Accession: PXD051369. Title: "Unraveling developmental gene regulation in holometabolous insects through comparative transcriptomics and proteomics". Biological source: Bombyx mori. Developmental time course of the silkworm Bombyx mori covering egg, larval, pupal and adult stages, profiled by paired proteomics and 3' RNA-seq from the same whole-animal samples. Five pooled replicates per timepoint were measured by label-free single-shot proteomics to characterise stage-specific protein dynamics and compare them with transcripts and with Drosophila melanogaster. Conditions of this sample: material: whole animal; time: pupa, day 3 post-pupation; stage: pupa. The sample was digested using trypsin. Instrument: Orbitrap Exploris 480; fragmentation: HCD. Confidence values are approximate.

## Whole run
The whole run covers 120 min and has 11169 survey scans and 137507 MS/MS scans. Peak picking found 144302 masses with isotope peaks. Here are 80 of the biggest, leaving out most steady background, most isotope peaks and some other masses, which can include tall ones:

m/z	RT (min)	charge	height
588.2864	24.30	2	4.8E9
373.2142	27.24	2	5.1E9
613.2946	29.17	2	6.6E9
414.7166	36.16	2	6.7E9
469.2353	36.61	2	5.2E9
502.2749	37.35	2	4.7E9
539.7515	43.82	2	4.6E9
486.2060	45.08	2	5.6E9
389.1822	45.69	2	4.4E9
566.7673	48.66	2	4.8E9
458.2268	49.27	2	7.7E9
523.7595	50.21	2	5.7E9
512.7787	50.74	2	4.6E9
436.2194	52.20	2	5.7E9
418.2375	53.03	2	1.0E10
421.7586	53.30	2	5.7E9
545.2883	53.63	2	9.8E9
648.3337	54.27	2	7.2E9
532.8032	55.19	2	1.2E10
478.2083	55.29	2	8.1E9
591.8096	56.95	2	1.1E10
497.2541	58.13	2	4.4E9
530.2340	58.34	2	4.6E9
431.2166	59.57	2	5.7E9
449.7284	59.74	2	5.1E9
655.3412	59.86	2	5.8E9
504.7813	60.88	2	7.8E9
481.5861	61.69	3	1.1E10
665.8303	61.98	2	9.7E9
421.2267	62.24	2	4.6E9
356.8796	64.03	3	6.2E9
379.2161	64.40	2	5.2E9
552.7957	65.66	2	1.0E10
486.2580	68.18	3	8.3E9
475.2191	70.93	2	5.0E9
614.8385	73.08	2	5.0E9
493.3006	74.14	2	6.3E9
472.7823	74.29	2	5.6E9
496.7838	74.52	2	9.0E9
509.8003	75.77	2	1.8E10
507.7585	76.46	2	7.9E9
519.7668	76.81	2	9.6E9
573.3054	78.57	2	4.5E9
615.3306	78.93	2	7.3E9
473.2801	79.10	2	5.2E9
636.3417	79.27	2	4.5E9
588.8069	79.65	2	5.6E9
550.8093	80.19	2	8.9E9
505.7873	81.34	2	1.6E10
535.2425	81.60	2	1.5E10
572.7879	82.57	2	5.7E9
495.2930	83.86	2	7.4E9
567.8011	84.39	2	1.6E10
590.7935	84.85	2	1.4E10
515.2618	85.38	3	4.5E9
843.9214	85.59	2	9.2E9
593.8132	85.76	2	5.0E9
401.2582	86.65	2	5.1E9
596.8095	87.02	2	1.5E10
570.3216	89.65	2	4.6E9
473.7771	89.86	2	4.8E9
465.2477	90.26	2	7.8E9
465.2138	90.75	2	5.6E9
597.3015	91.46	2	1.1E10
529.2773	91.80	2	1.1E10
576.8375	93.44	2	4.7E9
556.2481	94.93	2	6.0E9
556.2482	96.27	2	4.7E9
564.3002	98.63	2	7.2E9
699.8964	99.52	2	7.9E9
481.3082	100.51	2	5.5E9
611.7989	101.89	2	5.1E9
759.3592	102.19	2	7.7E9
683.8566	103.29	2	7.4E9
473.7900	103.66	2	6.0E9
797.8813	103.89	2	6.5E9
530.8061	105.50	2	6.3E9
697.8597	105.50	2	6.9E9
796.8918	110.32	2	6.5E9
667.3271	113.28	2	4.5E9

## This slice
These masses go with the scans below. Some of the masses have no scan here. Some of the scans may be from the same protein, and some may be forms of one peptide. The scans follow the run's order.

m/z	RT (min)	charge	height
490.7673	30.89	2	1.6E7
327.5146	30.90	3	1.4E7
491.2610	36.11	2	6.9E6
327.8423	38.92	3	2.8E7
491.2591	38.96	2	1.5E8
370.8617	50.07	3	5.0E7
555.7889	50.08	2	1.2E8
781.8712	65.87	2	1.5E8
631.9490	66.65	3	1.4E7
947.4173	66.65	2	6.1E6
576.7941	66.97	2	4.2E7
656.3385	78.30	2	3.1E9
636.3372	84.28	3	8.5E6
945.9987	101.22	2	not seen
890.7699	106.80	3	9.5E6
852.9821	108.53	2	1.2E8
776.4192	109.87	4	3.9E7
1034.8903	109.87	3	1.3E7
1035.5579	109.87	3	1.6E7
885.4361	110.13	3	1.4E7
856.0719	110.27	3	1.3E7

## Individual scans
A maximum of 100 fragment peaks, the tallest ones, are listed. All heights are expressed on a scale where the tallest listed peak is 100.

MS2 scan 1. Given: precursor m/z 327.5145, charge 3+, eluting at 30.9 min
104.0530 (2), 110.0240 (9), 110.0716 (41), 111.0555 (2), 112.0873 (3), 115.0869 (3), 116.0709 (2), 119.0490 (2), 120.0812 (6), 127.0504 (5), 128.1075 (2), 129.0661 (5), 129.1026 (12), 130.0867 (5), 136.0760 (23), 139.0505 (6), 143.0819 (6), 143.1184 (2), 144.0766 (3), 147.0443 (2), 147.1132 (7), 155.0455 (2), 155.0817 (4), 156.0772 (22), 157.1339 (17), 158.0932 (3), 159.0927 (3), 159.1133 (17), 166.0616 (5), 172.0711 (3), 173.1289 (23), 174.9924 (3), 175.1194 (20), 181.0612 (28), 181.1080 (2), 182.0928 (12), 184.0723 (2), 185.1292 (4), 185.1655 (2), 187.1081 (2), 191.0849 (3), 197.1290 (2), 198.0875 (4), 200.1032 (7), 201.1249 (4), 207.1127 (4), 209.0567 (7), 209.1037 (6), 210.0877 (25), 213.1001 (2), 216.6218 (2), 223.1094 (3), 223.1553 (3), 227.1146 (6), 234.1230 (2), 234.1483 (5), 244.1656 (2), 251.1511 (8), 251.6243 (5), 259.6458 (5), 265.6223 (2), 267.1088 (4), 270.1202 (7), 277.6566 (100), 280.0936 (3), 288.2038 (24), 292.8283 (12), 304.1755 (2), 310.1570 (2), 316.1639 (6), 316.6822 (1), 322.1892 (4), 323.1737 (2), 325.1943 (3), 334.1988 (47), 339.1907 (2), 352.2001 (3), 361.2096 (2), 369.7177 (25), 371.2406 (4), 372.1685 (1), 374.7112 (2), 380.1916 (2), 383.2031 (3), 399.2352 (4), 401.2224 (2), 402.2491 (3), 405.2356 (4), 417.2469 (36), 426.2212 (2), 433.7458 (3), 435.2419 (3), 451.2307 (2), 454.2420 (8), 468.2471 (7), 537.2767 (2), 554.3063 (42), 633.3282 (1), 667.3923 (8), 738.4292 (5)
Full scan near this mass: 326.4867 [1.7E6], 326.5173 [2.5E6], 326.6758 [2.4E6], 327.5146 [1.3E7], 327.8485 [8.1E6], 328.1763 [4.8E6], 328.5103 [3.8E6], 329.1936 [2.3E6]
ID: NGAALHEIR (99%)
From: Pyruvate kinase (A0A8R1WK63)
What each peak is:
110.0716,imm H
112.0873,imm R-NH3
115.0869,internal AA-CO
129.0661,internal GA
143.0819,internal AA
144.0766,a(2)
155.0455,b(2)-NH3
157.1339,internal AL-CO
158.0932,y(1)-NH3
172.0711,b(2)
175.1194,y(1)
185.1292,internal AL
200.1032,internal GAA
223.1553,internal LH-CO
251.1511,internal LH
267.1088,internal HE
277.6566,y(4) 2+
288.2038,y(2)
322.1892,internal ALH
325.1943,y(5)-H2O 2+
334.1988,y(5) 2+
369.7177,y(6) 2+
380.1916,internal LHE
399.2352,y(3)-H2O
405.2356,y(7) 2+
417.2469,y(3)
433.7458,y(8) 2+
451.2307,internal ALHE
537.2767,y(4)-NH3
554.3063,y(4)
667.3923,y(5)
738.4292,y(6)

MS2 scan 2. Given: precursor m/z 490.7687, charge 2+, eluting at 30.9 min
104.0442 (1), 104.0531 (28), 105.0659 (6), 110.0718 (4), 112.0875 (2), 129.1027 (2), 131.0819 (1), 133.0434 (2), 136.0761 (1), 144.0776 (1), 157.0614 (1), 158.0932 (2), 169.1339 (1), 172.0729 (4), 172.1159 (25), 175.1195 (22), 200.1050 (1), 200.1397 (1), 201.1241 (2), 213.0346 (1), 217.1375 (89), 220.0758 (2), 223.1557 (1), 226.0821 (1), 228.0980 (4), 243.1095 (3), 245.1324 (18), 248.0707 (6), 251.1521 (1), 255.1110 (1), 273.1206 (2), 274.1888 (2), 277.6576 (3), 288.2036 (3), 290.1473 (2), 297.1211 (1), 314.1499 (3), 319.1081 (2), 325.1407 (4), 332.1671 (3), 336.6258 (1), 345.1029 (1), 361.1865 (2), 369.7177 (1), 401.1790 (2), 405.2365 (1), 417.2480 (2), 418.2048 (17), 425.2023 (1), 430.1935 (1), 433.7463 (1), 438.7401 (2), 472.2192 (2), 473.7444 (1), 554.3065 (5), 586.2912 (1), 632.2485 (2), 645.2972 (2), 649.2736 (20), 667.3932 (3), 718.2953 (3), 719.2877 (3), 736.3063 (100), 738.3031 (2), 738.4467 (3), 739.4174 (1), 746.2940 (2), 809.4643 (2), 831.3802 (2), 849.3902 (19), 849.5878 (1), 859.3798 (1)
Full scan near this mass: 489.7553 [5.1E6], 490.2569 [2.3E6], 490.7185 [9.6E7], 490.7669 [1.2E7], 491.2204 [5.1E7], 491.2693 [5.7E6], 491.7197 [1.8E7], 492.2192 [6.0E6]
Same neutral mass as scan 1, in a different charge state and at about the same time. Recurring here: that scan's y(2), y(3), y(4), y(4) 2+, y(5), y(6) 2+, y(7) 2+ and y(8) 2+.
ID: NGAALHEIR (90%)
From: Pyruvate kinase (A0A8R1WK63)
What each peak is:
110.0718,imm H
112.0875,imm R-NH3
144.0776,a(2)
158.0932,y(1)-NH3
172.0729,b(2)
175.1195,y(1)
226.0821,b(3)-NH3
243.1095,b(3)
277.6576,y(4) 2+
288.2036,y(2)
297.1211,b(4)-NH3
314.1499,b(4)
369.7177,y(6) 2+
405.2365,y(7) 2+
417.2480,y(3)
433.7463,y(8) 2+
554.3065,y(4)
667.3932,y(5)
809.4643,y(7)

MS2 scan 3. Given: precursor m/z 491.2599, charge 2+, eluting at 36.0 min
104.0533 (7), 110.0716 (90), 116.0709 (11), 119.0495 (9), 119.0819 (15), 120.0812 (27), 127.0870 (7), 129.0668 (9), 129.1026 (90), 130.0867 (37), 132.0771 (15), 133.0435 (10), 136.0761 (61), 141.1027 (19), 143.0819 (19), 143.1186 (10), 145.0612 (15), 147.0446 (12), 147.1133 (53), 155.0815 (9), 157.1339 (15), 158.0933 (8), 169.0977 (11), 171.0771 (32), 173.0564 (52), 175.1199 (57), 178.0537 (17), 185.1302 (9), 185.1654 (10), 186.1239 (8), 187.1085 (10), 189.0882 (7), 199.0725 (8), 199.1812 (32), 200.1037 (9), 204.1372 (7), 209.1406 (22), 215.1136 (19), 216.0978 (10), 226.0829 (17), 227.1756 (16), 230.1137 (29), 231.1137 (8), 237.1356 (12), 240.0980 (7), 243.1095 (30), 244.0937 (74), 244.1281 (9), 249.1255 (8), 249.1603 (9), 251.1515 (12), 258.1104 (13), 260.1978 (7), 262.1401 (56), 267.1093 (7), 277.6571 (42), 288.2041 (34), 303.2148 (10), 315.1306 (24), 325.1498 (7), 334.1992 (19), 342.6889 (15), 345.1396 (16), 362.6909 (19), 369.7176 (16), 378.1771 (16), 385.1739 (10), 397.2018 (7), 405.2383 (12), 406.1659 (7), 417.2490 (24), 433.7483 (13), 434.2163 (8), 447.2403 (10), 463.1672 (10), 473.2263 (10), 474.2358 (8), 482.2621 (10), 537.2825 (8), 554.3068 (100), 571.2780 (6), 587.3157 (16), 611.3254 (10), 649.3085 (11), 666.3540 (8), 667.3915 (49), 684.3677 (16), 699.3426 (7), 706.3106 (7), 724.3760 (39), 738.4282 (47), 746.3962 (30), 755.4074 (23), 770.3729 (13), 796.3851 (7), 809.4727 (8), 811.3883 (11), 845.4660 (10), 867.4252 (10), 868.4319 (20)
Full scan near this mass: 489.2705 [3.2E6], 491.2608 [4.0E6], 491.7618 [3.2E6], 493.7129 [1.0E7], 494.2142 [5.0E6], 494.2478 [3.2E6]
Compared with scan 2, this peptide measures about 0.98 Da heavier. The peaks in common include that scan's y(3), y(4), y(4) 2+, y(5), y(6) 2+, y(7), y(7) 2+ and y(8) 2+. Moved by the same mass: that scan's b(2) to 173.0564, b(3) to 244.0937, b(4) to 315.1306.
ID: N(+0.98)GAALHEIR (99%)
From: Pyruvate kinase (A0A8R1WK63)
What each peak is:
110.0716,imm H
145.0612,a(2)
158.0933,y(1)-NH3
173.0564,b(2)
175.1199,y(1)
200.1037,internal GAA
216.0978,a(3)
226.0829,b(3)-H2O
244.0937,b(3)
277.6571,y(4) 2+
288.2041,y(2)
315.1306,b(4)
334.1992,y(5) 2+
369.7176,y(6) 2+
405.2383,y(7) 2+
417.2490,y(3)
433.7483,y(8) 2+
537.2825,y(4)-NH3
554.3068,y(4)
667.3915,y(5)
738.4282,y(6)
809.4727,y(7)

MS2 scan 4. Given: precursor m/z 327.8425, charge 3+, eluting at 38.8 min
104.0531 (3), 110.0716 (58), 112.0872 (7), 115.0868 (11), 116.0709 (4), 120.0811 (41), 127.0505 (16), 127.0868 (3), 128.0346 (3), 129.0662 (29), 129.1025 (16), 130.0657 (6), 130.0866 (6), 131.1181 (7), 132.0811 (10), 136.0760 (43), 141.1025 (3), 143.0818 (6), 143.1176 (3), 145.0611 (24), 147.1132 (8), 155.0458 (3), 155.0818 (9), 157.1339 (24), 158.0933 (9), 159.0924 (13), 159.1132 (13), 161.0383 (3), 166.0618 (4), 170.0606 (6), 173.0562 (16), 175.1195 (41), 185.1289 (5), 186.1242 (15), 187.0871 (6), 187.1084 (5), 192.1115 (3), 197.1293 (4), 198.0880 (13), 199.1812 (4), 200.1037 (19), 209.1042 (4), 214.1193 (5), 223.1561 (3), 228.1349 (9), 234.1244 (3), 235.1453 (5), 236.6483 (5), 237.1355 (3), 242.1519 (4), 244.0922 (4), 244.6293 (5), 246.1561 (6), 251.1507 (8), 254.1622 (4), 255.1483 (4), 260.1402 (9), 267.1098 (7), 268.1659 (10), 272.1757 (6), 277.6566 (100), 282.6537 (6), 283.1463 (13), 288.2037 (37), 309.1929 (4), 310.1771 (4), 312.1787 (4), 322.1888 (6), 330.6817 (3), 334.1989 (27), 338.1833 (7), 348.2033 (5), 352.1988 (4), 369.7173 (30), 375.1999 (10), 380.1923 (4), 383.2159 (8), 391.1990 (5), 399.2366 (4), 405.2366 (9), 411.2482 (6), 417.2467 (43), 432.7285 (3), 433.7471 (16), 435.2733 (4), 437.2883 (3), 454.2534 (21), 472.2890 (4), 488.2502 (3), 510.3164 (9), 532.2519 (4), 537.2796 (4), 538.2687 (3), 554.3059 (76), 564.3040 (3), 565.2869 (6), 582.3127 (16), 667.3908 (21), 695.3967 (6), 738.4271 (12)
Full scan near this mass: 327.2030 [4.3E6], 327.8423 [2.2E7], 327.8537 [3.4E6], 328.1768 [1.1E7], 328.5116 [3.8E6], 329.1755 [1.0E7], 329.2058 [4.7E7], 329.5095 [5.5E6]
The same neutral mass as scan 3, at another charge, but 3 min later. Recurring here: scan 3's y(4), y(4) 2+, y(5), y(5) 2+, y(6), y(6) 2+, y(7) 2+ and y(8) 2+.
ID: N(+0.98)GAALHEIR (99%)
From: Pyruvate kinase (A0A8R1WK63)
What each peak is:
110.0716,imm H
112.0872,imm R-NH3
115.0868,internal AA-CO
129.0662,internal GA
143.0818,internal AA
145.0611,a(2)
155.0458,b(2)-H2O
157.1339,internal AL-CO
158.0933,y(1)-NH3
173.0562,b(2)
175.1195,y(1)
185.1289,internal AL
200.1037,internal GAA
223.1561,internal LH-CO
244.0922,b(3)
251.1507,internal LH
267.1098,internal HE
277.6566,y(4) 2+
288.2037,y(2)
322.1888,internal ALH
334.1989,y(5) 2+
369.7173,y(6) 2+
380.1923,internal LHE
399.2366,y(3)-H2O
405.2366,y(7) 2+
417.2467,y(3)
433.7471,y(8) 2+
537.2796,y(4)-NH3
554.3059,y(4)
667.3908,y(5)
738.4271,y(6)

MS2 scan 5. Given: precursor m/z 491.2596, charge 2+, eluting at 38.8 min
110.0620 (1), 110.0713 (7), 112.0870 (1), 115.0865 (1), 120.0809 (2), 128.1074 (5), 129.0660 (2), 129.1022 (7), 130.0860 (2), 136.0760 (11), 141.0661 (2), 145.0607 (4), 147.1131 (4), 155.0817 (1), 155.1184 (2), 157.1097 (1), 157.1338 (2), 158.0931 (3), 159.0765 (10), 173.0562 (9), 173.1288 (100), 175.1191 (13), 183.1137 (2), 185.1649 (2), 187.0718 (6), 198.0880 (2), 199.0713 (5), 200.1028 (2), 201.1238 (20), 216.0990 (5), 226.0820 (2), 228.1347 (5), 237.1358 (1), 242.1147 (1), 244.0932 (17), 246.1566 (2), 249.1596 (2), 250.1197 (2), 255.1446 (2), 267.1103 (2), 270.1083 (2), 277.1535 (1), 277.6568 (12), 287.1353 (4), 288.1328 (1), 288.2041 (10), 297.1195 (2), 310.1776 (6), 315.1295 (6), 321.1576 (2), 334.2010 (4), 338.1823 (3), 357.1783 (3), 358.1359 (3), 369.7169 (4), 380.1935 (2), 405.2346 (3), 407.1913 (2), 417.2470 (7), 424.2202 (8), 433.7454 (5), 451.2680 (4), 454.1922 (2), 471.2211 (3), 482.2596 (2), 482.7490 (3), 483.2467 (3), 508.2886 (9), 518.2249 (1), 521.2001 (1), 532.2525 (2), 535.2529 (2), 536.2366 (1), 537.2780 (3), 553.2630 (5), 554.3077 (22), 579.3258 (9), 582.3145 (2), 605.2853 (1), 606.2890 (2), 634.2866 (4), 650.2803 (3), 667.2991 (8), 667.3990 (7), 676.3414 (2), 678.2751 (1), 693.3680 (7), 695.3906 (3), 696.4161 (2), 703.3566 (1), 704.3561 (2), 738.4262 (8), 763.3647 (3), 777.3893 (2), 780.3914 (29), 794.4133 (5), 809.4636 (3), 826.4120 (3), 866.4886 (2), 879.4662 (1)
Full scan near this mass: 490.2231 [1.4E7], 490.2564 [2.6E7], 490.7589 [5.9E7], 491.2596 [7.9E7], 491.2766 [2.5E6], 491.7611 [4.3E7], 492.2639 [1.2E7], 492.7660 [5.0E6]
The same precursor as scan 3, but 3 min later. The peaks in common include that scan's y(4), y(4) 2+, y(5) 2+, y(6), y(6) 2+, y(7), y(7) 2+ and y(8) 2+.
ID: N(+0.98)GAALHEIR (99%)
From: Pyruvate kinase (A0A8R1WK63)
What each peak is:
110.0713,imm H
112.0870,imm R-NH3
145.0607,a(2)
157.1097,y(1)-H2O
158.0931,y(1)-NH3
173.0562,b(2)
175.1191,y(1)
200.1028,internal GAA
216.0990,a(3)
226.0820,b(3)-H2O
244.0932,b(3)
277.6568,y(4) 2+
287.1353,a(4)
288.2041,y(2)
297.1195,b(4)-H2O
315.1295,b(4)
334.2010,y(5) 2+
369.7169,y(6) 2+
380.1935,internal LHE
405.2346,y(7) 2+
417.2470,y(3)
433.7454,y(8) 2+
482.2596,precursor-H2O 2+
482.7490,precursor-NH3 2+
483.2467,precursor-NH3 2+ 13C
537.2780,y(4)-NH3
554.3077,y(4)
738.4262,y(6)
809.4636,y(7)
866.4886,y(8)

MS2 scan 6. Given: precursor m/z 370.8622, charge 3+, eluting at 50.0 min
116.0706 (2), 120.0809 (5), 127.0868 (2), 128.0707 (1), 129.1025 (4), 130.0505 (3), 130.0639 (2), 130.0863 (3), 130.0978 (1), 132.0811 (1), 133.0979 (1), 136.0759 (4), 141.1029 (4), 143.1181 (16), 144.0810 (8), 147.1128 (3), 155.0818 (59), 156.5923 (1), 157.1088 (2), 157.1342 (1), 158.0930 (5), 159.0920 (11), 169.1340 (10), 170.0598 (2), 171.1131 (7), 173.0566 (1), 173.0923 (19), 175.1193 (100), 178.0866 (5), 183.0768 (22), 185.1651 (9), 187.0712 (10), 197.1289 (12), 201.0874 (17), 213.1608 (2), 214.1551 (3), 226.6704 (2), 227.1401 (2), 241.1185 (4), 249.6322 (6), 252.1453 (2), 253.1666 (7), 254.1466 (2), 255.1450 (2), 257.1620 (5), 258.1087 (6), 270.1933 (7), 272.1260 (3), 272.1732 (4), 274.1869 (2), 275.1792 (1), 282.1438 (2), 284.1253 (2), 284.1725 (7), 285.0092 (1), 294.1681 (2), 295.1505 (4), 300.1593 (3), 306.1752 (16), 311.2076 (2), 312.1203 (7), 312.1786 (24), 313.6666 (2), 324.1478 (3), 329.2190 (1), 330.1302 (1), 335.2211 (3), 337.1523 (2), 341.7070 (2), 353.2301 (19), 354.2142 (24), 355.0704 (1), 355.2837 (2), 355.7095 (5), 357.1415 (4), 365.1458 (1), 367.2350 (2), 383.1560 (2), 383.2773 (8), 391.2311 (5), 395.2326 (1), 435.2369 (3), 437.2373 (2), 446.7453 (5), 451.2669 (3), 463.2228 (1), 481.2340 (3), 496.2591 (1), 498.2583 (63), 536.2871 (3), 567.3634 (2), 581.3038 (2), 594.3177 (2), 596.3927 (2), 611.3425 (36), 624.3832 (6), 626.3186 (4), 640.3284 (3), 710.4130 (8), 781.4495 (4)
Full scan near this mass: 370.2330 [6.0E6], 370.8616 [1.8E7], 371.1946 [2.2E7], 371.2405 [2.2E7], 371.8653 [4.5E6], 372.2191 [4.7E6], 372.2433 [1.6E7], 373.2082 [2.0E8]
ID: EAEAVIWHR (99%)
From: Pyruvate kinase (A0A8R1WK63)
What each peak is:
143.1181,internal AV-CO
156.5923,y(2) 2+
157.1088,y(1)-H2O
158.0930,y(1)-NH3
159.0920,imm W
171.1131,internal AV
173.0923,a(2)
175.1193,y(1)
183.0768,b(2)-H2O
185.1651,internal VI-CO
201.0874,b(2)
213.1608,internal VI
241.1185,y(3)-NH3 2+
249.6322,y(3) 2+
272.1260,internal AEA
294.1681,y(2)-H2O
295.1505,y(2)-NH3
306.1752,y(4) 2+
312.1203,b(3)-H2O
312.1786,y(2)
324.1478,internal WH
330.1302,b(3)
355.7095,y(5) 2+
383.1560,b(4)-H2O
391.2311,y(6) 2+
446.7453,y(7)-H2O 2+
481.2340,y(3)-NH3
498.2583,y(3)
594.3177,y(4)-NH3
611.3425,y(4)
710.4130,y(5)
781.4495,y(6)

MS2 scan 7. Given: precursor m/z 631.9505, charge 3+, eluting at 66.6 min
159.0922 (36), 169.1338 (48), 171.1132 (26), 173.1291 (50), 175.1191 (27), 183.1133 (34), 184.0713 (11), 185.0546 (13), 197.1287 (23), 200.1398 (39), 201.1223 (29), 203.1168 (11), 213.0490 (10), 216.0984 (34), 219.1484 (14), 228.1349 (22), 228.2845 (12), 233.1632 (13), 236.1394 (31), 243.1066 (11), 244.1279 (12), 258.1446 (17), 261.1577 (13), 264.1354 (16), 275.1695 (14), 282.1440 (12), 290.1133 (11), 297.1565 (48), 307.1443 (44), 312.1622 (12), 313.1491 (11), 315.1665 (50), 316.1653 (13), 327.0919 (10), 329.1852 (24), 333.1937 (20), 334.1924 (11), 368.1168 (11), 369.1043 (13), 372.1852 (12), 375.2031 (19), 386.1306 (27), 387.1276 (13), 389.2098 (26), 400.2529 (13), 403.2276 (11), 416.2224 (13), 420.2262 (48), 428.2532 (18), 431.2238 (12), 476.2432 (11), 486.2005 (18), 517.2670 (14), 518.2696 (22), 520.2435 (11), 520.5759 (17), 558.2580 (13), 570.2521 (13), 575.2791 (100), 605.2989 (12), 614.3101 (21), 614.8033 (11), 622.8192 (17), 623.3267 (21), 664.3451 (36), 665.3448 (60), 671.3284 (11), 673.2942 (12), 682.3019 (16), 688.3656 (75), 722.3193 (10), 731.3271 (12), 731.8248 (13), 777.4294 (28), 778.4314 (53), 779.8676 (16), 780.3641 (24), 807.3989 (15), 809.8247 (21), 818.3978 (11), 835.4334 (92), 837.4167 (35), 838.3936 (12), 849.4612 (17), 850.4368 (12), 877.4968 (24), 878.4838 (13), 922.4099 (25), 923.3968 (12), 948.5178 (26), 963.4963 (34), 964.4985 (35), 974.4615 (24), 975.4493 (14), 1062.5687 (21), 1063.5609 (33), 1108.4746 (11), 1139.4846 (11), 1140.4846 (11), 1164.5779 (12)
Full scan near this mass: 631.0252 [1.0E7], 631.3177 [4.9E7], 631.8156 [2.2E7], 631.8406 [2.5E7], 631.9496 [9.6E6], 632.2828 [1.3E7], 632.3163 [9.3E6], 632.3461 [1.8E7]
ID: GDYPVEC(+57.02)VHTMANIC(+57.02)K (90%)
From: Pyruvate kinase (A0A8R1WK63)
What each peak is:
290.1133,y(2)-NH3
307.1443,y(2)
420.2262,y(3)
520.2435,y(13) 3+
520.5759,y(13) 3+ 13C
605.2989,y(5)
673.2942,y(11)-NH3 2+
722.3193,y(12)-H2O 2+
731.3271,y(12) 2+
731.8248,y(12) 2+ 13C
779.8676,y(13) 2+
780.3641,y(13) 2+ 13C
974.4615,y(8)
1140.4846,b(10)-H2O
Apparently also in the isolation window: VTNLFIGENQK (2+), giving b(2) 201.1223, y(2) 275.1695, b(3) 315.1665, b(4) 428.2532, y(5) 575.2791, y(6) 688.3656, y(7) 835.4334, y(8) 948.5178

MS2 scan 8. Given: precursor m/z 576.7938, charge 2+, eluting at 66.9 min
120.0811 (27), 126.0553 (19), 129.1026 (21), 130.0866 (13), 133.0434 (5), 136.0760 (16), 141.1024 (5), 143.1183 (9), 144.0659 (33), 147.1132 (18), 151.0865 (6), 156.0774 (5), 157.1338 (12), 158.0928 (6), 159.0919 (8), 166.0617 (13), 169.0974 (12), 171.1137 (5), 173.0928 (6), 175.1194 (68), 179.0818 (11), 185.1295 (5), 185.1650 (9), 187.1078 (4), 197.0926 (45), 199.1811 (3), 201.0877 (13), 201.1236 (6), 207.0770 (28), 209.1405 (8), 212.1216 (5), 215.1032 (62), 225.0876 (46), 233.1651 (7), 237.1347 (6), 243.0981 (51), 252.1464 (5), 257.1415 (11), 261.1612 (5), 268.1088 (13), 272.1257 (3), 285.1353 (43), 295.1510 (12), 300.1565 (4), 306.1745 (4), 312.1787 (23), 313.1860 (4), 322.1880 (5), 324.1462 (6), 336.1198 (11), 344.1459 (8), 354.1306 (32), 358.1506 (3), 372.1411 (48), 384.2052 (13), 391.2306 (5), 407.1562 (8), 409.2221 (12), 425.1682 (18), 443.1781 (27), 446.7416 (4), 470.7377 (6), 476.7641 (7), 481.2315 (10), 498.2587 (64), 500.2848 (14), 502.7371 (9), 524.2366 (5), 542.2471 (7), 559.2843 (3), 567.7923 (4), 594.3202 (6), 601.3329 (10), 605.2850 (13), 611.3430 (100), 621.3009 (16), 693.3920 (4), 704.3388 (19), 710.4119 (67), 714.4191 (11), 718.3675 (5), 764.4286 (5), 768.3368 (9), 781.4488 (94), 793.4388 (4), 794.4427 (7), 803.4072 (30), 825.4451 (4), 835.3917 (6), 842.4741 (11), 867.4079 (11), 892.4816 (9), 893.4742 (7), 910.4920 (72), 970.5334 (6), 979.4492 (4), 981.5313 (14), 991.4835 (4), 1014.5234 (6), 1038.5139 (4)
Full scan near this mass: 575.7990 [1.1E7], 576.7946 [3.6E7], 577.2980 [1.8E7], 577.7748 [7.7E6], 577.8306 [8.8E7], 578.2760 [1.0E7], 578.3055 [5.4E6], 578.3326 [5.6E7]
Relative to scan 6, the neutral mass is about 42.01 Da heavier. Recurring here: scan 6's y(1), y(2), y(3), y(4), y(4) 2+, y(5), y(6) and y(6) 2+. Moved by the same mass: that scan's b(2) to 243.0981, b(3) to 372.1411.
ID: (+42.01)-EAEAVIWHR (85%)
From: Pyruvate kinase (A0A8R1WK63)
What each peak is:
143.1183,internal AV-CO
144.0659,a(1)
158.0928,y(1)-NH3
159.0919,imm W
171.1137,internal AV
173.0928,internal AE-CO
175.1194,y(1)
201.0877,internal AE
215.1032,a(2)
225.0876,b(2)-H2O
243.0981,b(2)
272.1257,internal AEA
295.1510,y(2)-NH3
300.1565,internal EAV
306.1745,y(4) 2+
312.1787,y(2)
324.1462,internal WH
344.1459,a(3)
354.1306,b(3)-H2O
372.1411,b(3)
391.2306,y(6) 2+
425.1682,b(4)-H2O
443.1781,b(4)
446.7416,y(7)-H2O 2+
481.2315,y(3)-NH3
498.2587,y(3)
524.2366,b(5)-H2O
542.2471,b(5)
567.7923,precursor-H2O 2+
594.3202,y(4)-NH3
611.3430,y(4)
693.3920,y(5)-NH3
710.4119,y(5)
764.4286,y(6)-NH3
781.4488,y(6)
892.4816,y(7)-H2O
910.4920,y(7)
981.5313,y(8)

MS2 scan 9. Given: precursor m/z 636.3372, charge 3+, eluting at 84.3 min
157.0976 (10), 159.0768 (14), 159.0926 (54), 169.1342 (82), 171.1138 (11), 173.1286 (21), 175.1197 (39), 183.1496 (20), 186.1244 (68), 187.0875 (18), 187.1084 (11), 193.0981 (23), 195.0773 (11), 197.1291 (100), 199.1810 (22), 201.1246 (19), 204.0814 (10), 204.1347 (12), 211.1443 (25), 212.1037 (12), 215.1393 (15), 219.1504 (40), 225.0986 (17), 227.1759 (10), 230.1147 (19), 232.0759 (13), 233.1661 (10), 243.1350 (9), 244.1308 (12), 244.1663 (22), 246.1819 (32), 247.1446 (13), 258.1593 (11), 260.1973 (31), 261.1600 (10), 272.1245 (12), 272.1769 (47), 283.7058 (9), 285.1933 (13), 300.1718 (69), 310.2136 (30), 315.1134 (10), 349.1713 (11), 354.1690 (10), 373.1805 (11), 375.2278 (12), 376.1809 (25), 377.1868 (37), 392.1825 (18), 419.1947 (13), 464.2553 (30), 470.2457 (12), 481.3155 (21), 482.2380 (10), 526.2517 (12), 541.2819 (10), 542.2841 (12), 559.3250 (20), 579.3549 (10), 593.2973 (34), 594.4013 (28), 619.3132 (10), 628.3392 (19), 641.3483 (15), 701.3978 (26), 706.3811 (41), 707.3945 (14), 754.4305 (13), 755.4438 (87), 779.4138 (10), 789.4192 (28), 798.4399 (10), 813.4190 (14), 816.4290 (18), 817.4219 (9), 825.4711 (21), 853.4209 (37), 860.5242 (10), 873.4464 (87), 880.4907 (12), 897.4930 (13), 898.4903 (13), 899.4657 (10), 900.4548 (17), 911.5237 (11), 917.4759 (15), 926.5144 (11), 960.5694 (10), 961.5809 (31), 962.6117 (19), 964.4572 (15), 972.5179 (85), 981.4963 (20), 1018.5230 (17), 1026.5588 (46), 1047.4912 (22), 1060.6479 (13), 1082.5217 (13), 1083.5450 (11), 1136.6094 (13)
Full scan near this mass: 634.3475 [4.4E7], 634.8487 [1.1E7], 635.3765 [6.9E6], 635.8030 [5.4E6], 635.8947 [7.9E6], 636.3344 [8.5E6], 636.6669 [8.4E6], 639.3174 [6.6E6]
ID: VGKPVIC(+57.02)ATQM(+15.99)LESMVK (90%)
From: Pyruvate kinase (A0A8R1WK63)
What each peak is:
157.0976,b(2)
246.1819,y(2)
285.1933,b(3)
464.2553,y(4)
481.3155,b(5)
482.2380,y(8)-H2O 2+
593.2973,y(5)
594.4013,b(6)
706.3811,y(6)
754.4305,b(7)
789.4192,y(7)-CH4SO
825.4711,b(8)
853.4209,y(7)
917.4759,y(8)-CH4SO
926.5144,b(9)
964.4572,y(8)-NH3
1018.5230,y(9)-CH4SO
1082.5217,y(9)

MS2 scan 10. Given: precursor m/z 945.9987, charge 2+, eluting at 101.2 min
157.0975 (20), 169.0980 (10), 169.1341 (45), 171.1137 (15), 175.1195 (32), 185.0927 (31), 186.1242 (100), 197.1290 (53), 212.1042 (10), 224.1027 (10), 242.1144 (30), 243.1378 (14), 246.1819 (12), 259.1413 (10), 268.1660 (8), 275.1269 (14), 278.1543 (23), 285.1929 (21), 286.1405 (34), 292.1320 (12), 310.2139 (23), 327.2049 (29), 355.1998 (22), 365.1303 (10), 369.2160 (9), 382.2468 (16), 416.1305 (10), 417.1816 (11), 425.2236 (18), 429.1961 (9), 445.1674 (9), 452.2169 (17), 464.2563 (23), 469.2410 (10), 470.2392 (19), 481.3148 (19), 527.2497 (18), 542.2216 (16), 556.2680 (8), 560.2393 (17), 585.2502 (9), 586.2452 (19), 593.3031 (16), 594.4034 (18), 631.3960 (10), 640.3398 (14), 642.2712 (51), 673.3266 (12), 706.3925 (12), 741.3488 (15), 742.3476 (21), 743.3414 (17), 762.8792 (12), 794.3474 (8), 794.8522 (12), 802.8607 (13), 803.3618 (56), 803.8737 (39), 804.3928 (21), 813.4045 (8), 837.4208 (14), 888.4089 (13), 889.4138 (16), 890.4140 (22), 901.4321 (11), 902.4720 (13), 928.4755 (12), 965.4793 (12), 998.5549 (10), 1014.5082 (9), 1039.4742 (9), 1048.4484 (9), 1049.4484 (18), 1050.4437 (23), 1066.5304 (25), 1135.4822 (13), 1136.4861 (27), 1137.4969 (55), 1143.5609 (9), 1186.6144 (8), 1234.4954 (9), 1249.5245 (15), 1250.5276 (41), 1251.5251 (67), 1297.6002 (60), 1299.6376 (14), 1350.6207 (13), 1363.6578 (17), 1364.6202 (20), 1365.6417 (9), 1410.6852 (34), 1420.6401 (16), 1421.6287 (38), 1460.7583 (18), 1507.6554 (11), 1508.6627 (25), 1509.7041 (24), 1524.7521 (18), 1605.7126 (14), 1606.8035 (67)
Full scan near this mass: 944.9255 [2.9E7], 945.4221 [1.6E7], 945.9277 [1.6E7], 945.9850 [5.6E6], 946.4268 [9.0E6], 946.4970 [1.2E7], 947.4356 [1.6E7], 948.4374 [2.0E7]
Compared with scan 9, the neutral mass is about 16.01 Da lighter. Recurring here: scan 9's b(2), b(3), b(5), b(6), y(2), y(4) and y(5). Moved by the same mass: scan 9's y(7) to 837.4208, y(9) to 1066.5304.
ID: VGKPVIC(+57.02)ATQMLESMVK (99%)
From: Pyruvate kinase (A0A8R1WK63)
What each peak is:
157.0975,b(2)
246.1819,y(2)
268.1660,b(3)-NH3
285.1929,b(3)
382.2468,b(4)
464.2563,y(4)
481.3148,b(5)
593.3031,y(5)
594.4034,b(6)
837.4208,y(7)
965.4793,y(8)
1066.5304,y(9)
1297.6002,y(11)
1410.6852,y(12)
1606.8035,y(14)
Apparently also in the isolation window: LGDPSGLNSC(+57.02)FVGC(+57.02)FMK (2+), giving b(2) 171.1137, y(2) 278.1543, b(3) 286.1405, y(3) 425.2236, b(6) 527.2497, y(4) 585.2502, y(5) 642.2712, y(6) 741.3488, y(7) 888.4089, y(8) 1048.4484, y(9) 1135.4822, y(10) 1249.5245

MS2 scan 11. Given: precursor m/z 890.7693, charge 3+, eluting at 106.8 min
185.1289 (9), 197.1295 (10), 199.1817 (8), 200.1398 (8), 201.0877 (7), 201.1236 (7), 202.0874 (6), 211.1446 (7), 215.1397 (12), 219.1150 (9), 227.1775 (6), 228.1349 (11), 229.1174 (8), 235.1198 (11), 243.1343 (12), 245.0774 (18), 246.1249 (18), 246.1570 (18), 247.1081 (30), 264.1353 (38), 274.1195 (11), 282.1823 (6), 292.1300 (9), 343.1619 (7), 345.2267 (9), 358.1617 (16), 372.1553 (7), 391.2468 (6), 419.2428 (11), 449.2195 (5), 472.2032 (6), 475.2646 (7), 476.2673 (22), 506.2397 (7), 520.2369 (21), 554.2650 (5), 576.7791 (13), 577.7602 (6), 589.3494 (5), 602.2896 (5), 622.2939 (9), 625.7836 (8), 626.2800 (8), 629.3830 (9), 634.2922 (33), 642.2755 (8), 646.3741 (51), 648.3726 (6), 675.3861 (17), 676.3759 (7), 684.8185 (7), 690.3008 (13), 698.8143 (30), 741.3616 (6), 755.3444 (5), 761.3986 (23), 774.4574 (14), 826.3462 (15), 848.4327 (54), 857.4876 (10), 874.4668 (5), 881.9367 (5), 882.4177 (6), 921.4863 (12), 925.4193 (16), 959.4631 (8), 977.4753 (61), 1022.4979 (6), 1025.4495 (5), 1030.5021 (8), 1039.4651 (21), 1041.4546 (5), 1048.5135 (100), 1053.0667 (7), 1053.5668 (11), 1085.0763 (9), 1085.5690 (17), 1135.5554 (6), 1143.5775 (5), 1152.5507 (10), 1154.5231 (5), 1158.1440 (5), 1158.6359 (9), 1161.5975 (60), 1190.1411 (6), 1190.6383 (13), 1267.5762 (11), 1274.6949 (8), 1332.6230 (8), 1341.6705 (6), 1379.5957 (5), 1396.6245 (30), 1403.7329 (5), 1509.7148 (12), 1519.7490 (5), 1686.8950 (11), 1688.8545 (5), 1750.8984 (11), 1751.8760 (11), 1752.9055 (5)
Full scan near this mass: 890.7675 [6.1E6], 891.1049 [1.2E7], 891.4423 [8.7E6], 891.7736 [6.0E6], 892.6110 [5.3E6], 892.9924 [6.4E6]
ID: IENHQGM(+15.99)VNLDEIIAESDGIMVAR (99%)
From: Pyruvate kinase (A0A8R1WK63)
What each peak is:
185.1289,internal IA
199.1817,internal II-CO
200.1398,internal NL-CO
201.0877,internal AE
201.1236,internal LD-CO
215.1397,a(2)
227.1775,internal II
228.1349,internal NL
229.1174,internal LD
243.1343,b(2)
245.0774,internal DE
246.1570,y(2)
343.1619,internal NLD
345.2267,y(3)
358.1617,internal LDE
472.2032,internal NLDE
476.2673,y(4)
520.2369,b(9) 2+
576.7791,b(10) 2+
589.3494,y(5)
622.2939,b(5)
625.7836,b(11)-NH3 2+
626.2800,b(11)-NH3 2+ 13C
634.2922,b(11) 2+
646.3741,y(6)
690.3008,b(12)-NH3 2+
698.8143,b(12) 2+
761.3986,y(7)
826.3462,b(7)
848.4327,y(8)
925.4193,b(8)
959.4631,y(9)-H2O
977.4753,y(9)
1030.5021,y(10)-H2O
1039.4651,b(9)
1048.5135,y(10)
1143.5775,y(11)-H2O
1152.5507,b(10)
1161.5975,y(11)
1267.5762,b(11)
1274.6949,y(12)
1332.6230,b(12)-CH4SO
1379.5957,b(12)-NH3
1396.6245,b(12)
1403.7329,y(13)
1509.7148,b(13)

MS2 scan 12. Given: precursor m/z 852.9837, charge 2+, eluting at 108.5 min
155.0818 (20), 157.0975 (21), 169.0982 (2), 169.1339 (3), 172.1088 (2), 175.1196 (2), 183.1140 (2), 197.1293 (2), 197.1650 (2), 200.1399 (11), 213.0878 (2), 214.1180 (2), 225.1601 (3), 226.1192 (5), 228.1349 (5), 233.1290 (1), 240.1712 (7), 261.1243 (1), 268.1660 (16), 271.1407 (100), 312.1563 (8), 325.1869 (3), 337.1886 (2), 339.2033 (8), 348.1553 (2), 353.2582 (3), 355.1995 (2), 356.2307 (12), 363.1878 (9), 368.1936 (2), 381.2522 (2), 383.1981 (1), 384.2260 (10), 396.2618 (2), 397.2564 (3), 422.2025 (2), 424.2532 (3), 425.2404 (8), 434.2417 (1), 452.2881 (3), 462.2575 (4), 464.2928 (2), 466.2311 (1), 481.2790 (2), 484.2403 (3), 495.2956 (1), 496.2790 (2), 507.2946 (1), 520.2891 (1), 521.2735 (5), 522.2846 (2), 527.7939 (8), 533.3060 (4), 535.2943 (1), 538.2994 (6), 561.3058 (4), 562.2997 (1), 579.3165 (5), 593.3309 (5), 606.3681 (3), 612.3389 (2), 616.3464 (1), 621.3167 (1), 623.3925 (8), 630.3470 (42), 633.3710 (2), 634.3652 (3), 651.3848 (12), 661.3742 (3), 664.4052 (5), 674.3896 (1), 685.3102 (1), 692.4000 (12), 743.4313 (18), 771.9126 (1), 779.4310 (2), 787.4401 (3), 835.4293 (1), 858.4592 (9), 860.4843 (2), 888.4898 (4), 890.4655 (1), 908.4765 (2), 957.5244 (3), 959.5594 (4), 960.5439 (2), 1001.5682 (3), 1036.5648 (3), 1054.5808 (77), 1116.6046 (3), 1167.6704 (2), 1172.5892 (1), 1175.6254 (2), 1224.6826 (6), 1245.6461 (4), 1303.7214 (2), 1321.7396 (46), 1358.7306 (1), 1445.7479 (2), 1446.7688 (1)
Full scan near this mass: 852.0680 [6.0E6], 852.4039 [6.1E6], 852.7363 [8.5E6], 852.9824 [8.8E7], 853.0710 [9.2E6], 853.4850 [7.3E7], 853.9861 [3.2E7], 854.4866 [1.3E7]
ID: GVNLPGIPVDLPAVSEK (99%)
From: Pyruvate kinase (A0A8R1WK63)
What each peak is:
155.0818,internal PG
157.0975,b(2)
169.0982,internal PA
169.1339,internal PV-CO
197.1293,internal PV
200.1399,internal NL-CO
214.1180,internal VN
228.1349,internal NL
268.1660,internal LPG
271.1407,b(3)
312.1563,internal PVD
325.1869,internal NLP
355.1995,internal PAVS
356.2307,a(4)
363.1878,y(3)
381.2522,internal LPGI
384.2260,b(4)
424.2532,internal VNLP
425.2404,internal IPVD
462.2575,y(4)
481.2790,b(5)
484.2403,internal PAVSE
520.2891,b(6)-H2O
521.2735,b(6)-NH3
527.7939,y(10) 2+
538.2994,b(6)
579.3165,internal PGIPVD
593.3309,internal PVDLPA
612.3389,y(6)-H2O
623.3925,a(7)
630.3470,y(6)
633.3710,b(7)-H2O
651.3848,b(7)
661.3742,y(13) 2+
743.4313,y(7)
858.4592,y(8)
957.5244,y(9)
1036.5648,y(10)-H2O
1054.5808,y(10)
1167.6704,y(11)
1224.6826,y(12)
1303.7214,y(13)-H2O
1321.7396,y(13)
Apparently also in the isolation window: YPSLEDLTGAAQALTR (2+), giving y(1) 175.1196, b(2) 261.1243, b(3) 348.1553, y(8) 787.4401, y(9) 888.4898, y(11) 1116.6046, y(12) 1245.6461, y(13) 1358.7306

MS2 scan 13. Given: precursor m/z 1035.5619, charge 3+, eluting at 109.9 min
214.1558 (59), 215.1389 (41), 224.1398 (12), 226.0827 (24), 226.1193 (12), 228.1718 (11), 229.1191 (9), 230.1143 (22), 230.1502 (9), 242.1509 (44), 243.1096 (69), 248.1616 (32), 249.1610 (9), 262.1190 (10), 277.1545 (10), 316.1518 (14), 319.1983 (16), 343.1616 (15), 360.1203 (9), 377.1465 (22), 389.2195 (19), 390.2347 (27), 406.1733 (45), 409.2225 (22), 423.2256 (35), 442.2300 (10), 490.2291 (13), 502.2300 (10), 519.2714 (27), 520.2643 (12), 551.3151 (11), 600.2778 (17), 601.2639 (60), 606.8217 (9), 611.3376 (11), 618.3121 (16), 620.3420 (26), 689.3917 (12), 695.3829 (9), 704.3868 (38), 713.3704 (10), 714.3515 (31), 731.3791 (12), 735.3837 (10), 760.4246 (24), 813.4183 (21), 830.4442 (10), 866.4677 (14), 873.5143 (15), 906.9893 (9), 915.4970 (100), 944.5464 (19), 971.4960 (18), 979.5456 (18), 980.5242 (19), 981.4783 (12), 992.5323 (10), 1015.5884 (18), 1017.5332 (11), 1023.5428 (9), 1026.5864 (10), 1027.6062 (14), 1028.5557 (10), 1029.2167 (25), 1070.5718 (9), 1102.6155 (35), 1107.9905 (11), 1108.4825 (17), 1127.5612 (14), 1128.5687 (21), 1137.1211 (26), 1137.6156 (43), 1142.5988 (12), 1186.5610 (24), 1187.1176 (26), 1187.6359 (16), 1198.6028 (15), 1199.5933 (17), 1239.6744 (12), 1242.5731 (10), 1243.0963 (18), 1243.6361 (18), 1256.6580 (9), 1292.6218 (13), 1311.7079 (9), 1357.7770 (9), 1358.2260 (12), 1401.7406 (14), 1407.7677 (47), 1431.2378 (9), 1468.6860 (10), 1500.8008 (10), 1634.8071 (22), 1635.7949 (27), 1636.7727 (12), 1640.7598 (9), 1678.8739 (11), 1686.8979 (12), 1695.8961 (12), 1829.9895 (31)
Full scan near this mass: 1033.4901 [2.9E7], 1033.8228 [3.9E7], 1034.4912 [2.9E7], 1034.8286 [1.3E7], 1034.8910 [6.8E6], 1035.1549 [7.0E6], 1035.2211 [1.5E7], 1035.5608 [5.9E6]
ID: QLFNDLVSEVKPPIDPAHSAAIAAVEAATK selected as M+2 (99%)
From: Pyruvate kinase (A0A8R1WK63)
What each peak is:
214.1558,a(2)
224.1398,b(2)-H2O
228.1718,internal VK
229.1191,internal DL
230.1143,internal SAA
230.1502,y(2)-H2O
242.1509,b(2)
248.1616,y(2)
262.1190,internal FN
316.1518,internal VSE
319.1983,y(3)
343.1616,internal NDL
377.1465,internal FND
389.2195,b(3)
390.2347,y(4)
423.2256,internal PPID
442.2300,internal NDLV
490.2291,internal LFND
600.2778,b(5)-H2O
601.2639,b(5)-NH3
611.3376,y(13)-H2O 2+
620.3420,y(13) 2+
689.3917,y(7)
695.3829,y(15)-H2O 2+
704.3868,y(15) 2+
713.3704,b(6)-H2O
714.3515,b(6)-NH3
731.3791,b(6)
760.4246,y(8)
813.4183,b(7)-NH3
830.4442,b(7)
873.5143,y(9)
906.9893,y(19)-NH3 2+
915.4970,y(19) 2+
944.5464,y(10)
979.5456,y(20) 2+
1015.5884,y(11)
1029.2167,precursor-NH3 3+
1102.6155,y(12)
1128.5687,b(10)-NH3
1137.1211,y(23) 2+
1137.6156,y(23) 2+ 13C
1239.6744,y(13)
1256.6580,b(11)-NH3
1407.7677,y(15)
1678.8739,b(15)-NH3
1695.8961,b(15)
1829.9895,y(19)

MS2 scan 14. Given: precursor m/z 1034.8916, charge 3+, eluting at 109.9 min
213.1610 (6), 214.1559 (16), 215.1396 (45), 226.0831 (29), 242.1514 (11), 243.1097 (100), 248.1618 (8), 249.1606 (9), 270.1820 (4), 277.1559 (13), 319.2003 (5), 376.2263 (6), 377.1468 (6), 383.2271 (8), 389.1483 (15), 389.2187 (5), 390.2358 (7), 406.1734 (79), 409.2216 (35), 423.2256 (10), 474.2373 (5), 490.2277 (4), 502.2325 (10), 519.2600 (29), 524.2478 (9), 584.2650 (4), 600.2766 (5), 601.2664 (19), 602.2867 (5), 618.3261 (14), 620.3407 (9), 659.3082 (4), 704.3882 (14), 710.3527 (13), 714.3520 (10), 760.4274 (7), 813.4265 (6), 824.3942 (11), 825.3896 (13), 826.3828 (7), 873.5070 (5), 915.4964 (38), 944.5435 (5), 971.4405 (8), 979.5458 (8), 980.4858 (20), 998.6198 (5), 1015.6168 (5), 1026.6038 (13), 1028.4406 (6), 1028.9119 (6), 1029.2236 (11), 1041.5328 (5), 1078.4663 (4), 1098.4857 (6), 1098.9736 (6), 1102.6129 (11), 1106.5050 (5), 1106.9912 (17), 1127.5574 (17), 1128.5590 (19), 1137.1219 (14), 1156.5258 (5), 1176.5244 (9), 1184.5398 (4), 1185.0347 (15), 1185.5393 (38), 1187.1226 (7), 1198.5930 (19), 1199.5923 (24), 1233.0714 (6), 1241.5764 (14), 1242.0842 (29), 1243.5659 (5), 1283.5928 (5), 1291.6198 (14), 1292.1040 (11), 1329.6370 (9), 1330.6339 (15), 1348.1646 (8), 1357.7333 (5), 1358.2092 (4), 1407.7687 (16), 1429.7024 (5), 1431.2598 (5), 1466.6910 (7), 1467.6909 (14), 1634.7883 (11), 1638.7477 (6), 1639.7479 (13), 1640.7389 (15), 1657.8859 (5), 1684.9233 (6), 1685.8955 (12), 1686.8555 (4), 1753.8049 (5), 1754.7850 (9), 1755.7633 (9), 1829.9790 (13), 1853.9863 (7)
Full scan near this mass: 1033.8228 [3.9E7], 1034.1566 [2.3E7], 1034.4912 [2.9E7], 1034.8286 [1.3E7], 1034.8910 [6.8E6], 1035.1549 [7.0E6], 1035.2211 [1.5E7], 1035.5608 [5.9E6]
ID: QLFNDLVSEVKPPIDPAHSAAIAAVEAATK (90%)
From: Pyruvate kinase (A0A8R1WK63)
What each peak is:
214.1559,a(2)
242.1514,b(2)
248.1618,y(2)
319.2003,y(3)
377.1468,internal FND
389.2187,b(3)
390.2358,y(4)
423.2256,internal PPID
600.2766,b(5)-H2O
601.2664,b(5)-NH3
620.3407,y(13) 2+
704.3882,y(15) 2+
714.3520,b(6)-NH3
760.4274,y(8)
813.4265,b(7)-NH3
873.5070,y(9)
915.4964,y(19) 2+
944.5435,y(10)
979.5458,y(20) 2+
1029.2236,precursor-NH3 3+
1102.6129,y(12)
1128.5590,b(10)-NH3
1137.1219,y(23) 2+
1357.7333,y(27) 2+
1407.7687,y(15)
1431.2598,y(28) 2+
1829.9790,y(19)

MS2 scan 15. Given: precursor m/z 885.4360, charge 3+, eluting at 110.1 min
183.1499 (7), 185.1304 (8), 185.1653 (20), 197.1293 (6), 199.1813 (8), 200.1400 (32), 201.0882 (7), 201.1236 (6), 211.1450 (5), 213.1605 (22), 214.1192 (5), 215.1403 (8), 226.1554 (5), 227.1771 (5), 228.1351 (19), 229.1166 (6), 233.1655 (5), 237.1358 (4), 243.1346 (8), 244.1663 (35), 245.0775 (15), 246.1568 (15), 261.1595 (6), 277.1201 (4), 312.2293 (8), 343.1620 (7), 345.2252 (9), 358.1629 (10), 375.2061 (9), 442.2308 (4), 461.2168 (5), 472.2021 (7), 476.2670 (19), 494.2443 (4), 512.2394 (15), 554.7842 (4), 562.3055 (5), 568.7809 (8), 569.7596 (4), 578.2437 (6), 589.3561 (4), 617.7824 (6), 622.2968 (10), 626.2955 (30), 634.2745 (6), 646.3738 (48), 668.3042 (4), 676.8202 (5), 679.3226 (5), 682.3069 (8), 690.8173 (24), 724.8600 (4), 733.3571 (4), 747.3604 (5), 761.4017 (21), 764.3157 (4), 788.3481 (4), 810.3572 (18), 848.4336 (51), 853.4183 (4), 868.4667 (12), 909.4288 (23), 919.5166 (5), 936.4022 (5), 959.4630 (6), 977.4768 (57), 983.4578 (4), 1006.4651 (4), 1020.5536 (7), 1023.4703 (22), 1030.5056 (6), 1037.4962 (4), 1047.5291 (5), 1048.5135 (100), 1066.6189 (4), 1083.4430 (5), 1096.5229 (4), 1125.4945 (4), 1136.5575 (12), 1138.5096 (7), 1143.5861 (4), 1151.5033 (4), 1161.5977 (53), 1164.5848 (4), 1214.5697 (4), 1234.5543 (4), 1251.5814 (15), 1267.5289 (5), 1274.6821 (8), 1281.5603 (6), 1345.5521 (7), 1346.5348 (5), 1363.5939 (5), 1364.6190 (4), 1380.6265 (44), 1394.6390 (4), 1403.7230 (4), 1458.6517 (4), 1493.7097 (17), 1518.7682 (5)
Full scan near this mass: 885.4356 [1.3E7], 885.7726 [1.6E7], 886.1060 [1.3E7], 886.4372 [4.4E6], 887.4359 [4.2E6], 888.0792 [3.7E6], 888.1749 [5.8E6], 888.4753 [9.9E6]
Relative to scan 11, this peptide measures about 16.00 Da lighter. The peaks in common include scan 11's y(6), y(7), y(8), y(9), y(10), y(11), y(12) and y(13). Moved by the same mass, divided by the ion's charge: that scan's b(7) to 810.3572, b(8) to 909.4288, b(9) to 1023.4703, b(9) 2+ to 512.2394, b(10) to 1136.5575.
ID: IENHQGMVNLDEIIAESDGIMVAR (99%)
From: Pyruvate kinase (A0A8R1WK63)
What each peak is:
185.1304,internal IA
199.1813,internal II-CO
200.1400,internal NL-CO
201.0882,internal AE
214.1192,internal VN
215.1403,a(2)
227.1771,internal II
228.1351,internal NL
243.1346,b(2)
245.0775,internal DE
246.1568,y(2)
343.1620,internal NLD
345.2252,y(3)
358.1629,internal LDE
442.2308,internal VNLD
472.2021,internal NLDE
476.2670,y(4)
512.2394,b(9) 2+
568.7809,b(10) 2+
589.3561,y(5)
617.7824,b(11)-NH3 2+
622.2968,b(5)
626.2955,b(11) 2+
646.3738,y(6)
679.3226,b(6)
682.3069,b(12)-NH3 2+
690.8173,b(12) 2+
747.3604,b(13) 2+
761.4017,y(7)
810.3572,b(7)
848.4336,y(8)
909.4288,b(8)
959.4630,y(9)-H2O
977.4768,y(9)
1023.4703,b(9)
1030.5056,y(10)-H2O
1048.5135,y(10)
1136.5575,b(10)
1143.5861,y(11)-H2O
1161.5977,y(11)
1234.5543,b(11)-NH3
1251.5814,b(11)
1274.6821,y(12)
1363.5939,b(12)-NH3
1380.6265,b(12)
1403.7230,y(13)
1493.7097,b(13)

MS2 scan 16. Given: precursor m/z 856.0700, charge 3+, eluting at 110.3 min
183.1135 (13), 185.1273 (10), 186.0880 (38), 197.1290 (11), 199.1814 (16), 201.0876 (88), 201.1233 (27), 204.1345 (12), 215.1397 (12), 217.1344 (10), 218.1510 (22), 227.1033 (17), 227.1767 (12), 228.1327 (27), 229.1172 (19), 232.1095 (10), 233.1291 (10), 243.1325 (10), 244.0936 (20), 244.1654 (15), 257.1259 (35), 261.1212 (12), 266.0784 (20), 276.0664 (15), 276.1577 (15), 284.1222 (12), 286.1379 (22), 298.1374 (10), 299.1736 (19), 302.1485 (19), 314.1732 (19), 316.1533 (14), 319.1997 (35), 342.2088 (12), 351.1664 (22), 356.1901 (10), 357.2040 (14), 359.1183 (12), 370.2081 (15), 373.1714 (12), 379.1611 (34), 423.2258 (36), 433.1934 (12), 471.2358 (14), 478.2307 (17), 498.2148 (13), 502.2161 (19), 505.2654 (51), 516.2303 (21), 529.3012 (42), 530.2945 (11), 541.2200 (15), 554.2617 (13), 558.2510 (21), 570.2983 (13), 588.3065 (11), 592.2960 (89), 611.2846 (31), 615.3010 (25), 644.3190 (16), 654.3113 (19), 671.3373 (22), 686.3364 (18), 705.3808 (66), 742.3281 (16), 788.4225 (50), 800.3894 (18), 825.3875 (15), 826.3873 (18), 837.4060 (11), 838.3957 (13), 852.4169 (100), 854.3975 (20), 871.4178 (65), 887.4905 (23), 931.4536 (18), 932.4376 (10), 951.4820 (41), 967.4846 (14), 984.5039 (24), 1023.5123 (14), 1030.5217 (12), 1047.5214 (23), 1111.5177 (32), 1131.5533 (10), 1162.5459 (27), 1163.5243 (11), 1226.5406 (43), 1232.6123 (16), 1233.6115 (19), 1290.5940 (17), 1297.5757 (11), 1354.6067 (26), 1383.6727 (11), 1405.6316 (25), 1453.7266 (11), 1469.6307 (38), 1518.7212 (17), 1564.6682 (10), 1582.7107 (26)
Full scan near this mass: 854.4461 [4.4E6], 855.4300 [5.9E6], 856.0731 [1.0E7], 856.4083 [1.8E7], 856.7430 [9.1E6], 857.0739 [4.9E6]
ID: AEISDVANAILDGADC(+57.02)VM(+15.99)LSGETAK (99%)
From: Pyruvate kinase (A0A8R1WK63)
What each peak is:
185.1273,internal AI
186.0880,internal AN
199.1814,internal IL-CO
201.0876,b(2)
201.1233,y(2)-NH3
215.1397,internal EI-CO
218.1510,y(2)
227.1767,internal IL
229.1172,internal LD
243.1325,internal EI
244.0936,internal DGA
257.1259,internal ANA
276.0664,internal DC(+57.02)
299.1736,internal NAI
314.1732,b(3)
316.1533,internal ISD
319.1997,y(3)
359.1183,internal DGAD
370.2081,internal ANAI
373.1714,internal SDVA
498.2148,b(5)-H2O
505.2654,y(5)
516.2303,b(5)
592.2960,y(6)
615.3010,b(6)
686.3364,b(7)
705.3808,y(7)
788.4225,y(8)-CH4SO
800.3894,b(8)
852.4169,y(8)
854.3975,b(9)-NH3
871.4178,b(9)
887.4905,y(9)-CH4SO
932.4376,y(18)-NH3 2+
951.4820,y(9)
967.4846,b(10)-NH3
984.5039,b(10)
1047.5214,y(10)-CH4SO
1111.5177,y(10)
1162.5459,y(11)-CH4SO
1226.5406,y(11)
1297.5757,y(12)
1354.6067,y(13)
1405.6316,y(14)-CH4SO
1469.6307,y(14)
1518.7212,y(15)-CH4SO
1582.7107,y(15)

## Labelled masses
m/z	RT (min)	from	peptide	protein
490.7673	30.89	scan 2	NGAALHEIR	Pyruvate kinase (A0A8R1WK63)
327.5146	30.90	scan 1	NGAALHEIR	Pyruvate kinase (A0A8R1WK63)
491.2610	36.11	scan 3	N(+0.98)GAALHEIR	Pyruvate kinase (A0A8R1WK63)
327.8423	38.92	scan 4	N(+0.98)GAALHEIR	Pyruvate kinase (A0A8R1WK63)
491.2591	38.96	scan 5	N(+0.98)GAALHEIR	Pyruvate kinase (A0A8R1WK63)
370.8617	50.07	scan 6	EAEAVIWHR	Pyruvate kinase (A0A8R1WK63)
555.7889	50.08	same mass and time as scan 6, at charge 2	EAEAVIWHR	Pyruvate kinase (A0A8R1WK63)
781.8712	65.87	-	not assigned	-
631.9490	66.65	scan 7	GDYPVEC(+57.02)VHTMANIC(+57.02)K	Pyruvate kinase (A0A8R1WK63)
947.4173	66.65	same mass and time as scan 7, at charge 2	GDYPVEC(+57.02)VHTMANIC(+57.02)K	Pyruvate kinase (A0A8R1WK63)
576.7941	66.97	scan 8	(+42.01)-EAEAVIWHR	Pyruvate kinase (A0A8R1WK63)
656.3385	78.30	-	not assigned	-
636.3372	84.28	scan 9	VGKPVIC(+57.02)ATQM(+15.99)LESMVK	Pyruvate kinase (A0A8R1WK63)
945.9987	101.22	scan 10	VGKPVIC(+57.02)ATQMLESMVK	Pyruvate kinase (A0A8R1WK63)
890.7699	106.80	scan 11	IENHQGM(+15.99)VNLDEIIAESDGIMVAR	Pyruvate kinase (A0A8R1WK63)
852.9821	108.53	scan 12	GVNLPGIPVDLPAVSEK	Pyruvate kinase (A0A8R1WK63)
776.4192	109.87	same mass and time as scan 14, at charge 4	QLFNDLVSEVKPPIDPAHSAAIAAVEAATK	Pyruvate kinase (A0A8R1WK63)
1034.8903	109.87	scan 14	QLFNDLVSEVKPPIDPAHSAAIAAVEAATK	Pyruvate kinase (A0A8R1WK63)
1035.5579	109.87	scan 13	QLFNDLVSEVKPPIDPAHSAAIAAVEAATK selected as M+2	Pyruvate kinase (A0A8R1WK63)
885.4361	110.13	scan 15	IENHQGMVNLDEIIAESDGIMVAR	Pyruvate kinase (A0A8R1WK63)
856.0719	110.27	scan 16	AEISDVANAILDGADC(+57.02)VM(+15.99)LSGETAK	Pyruvate kinase (A0A8R1WK63)

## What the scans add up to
- Scans 1, 2, 3, 4, 5, 6, 7, 8, 9, 10, 11, 12, 13, 14, 15 and 16: 8 peptides of Pyruvate kinase (A0A8R1WK63). These scans cover residues 200-216, 239-247, 263-286, 312-328 and 335-414 of its 523 residues.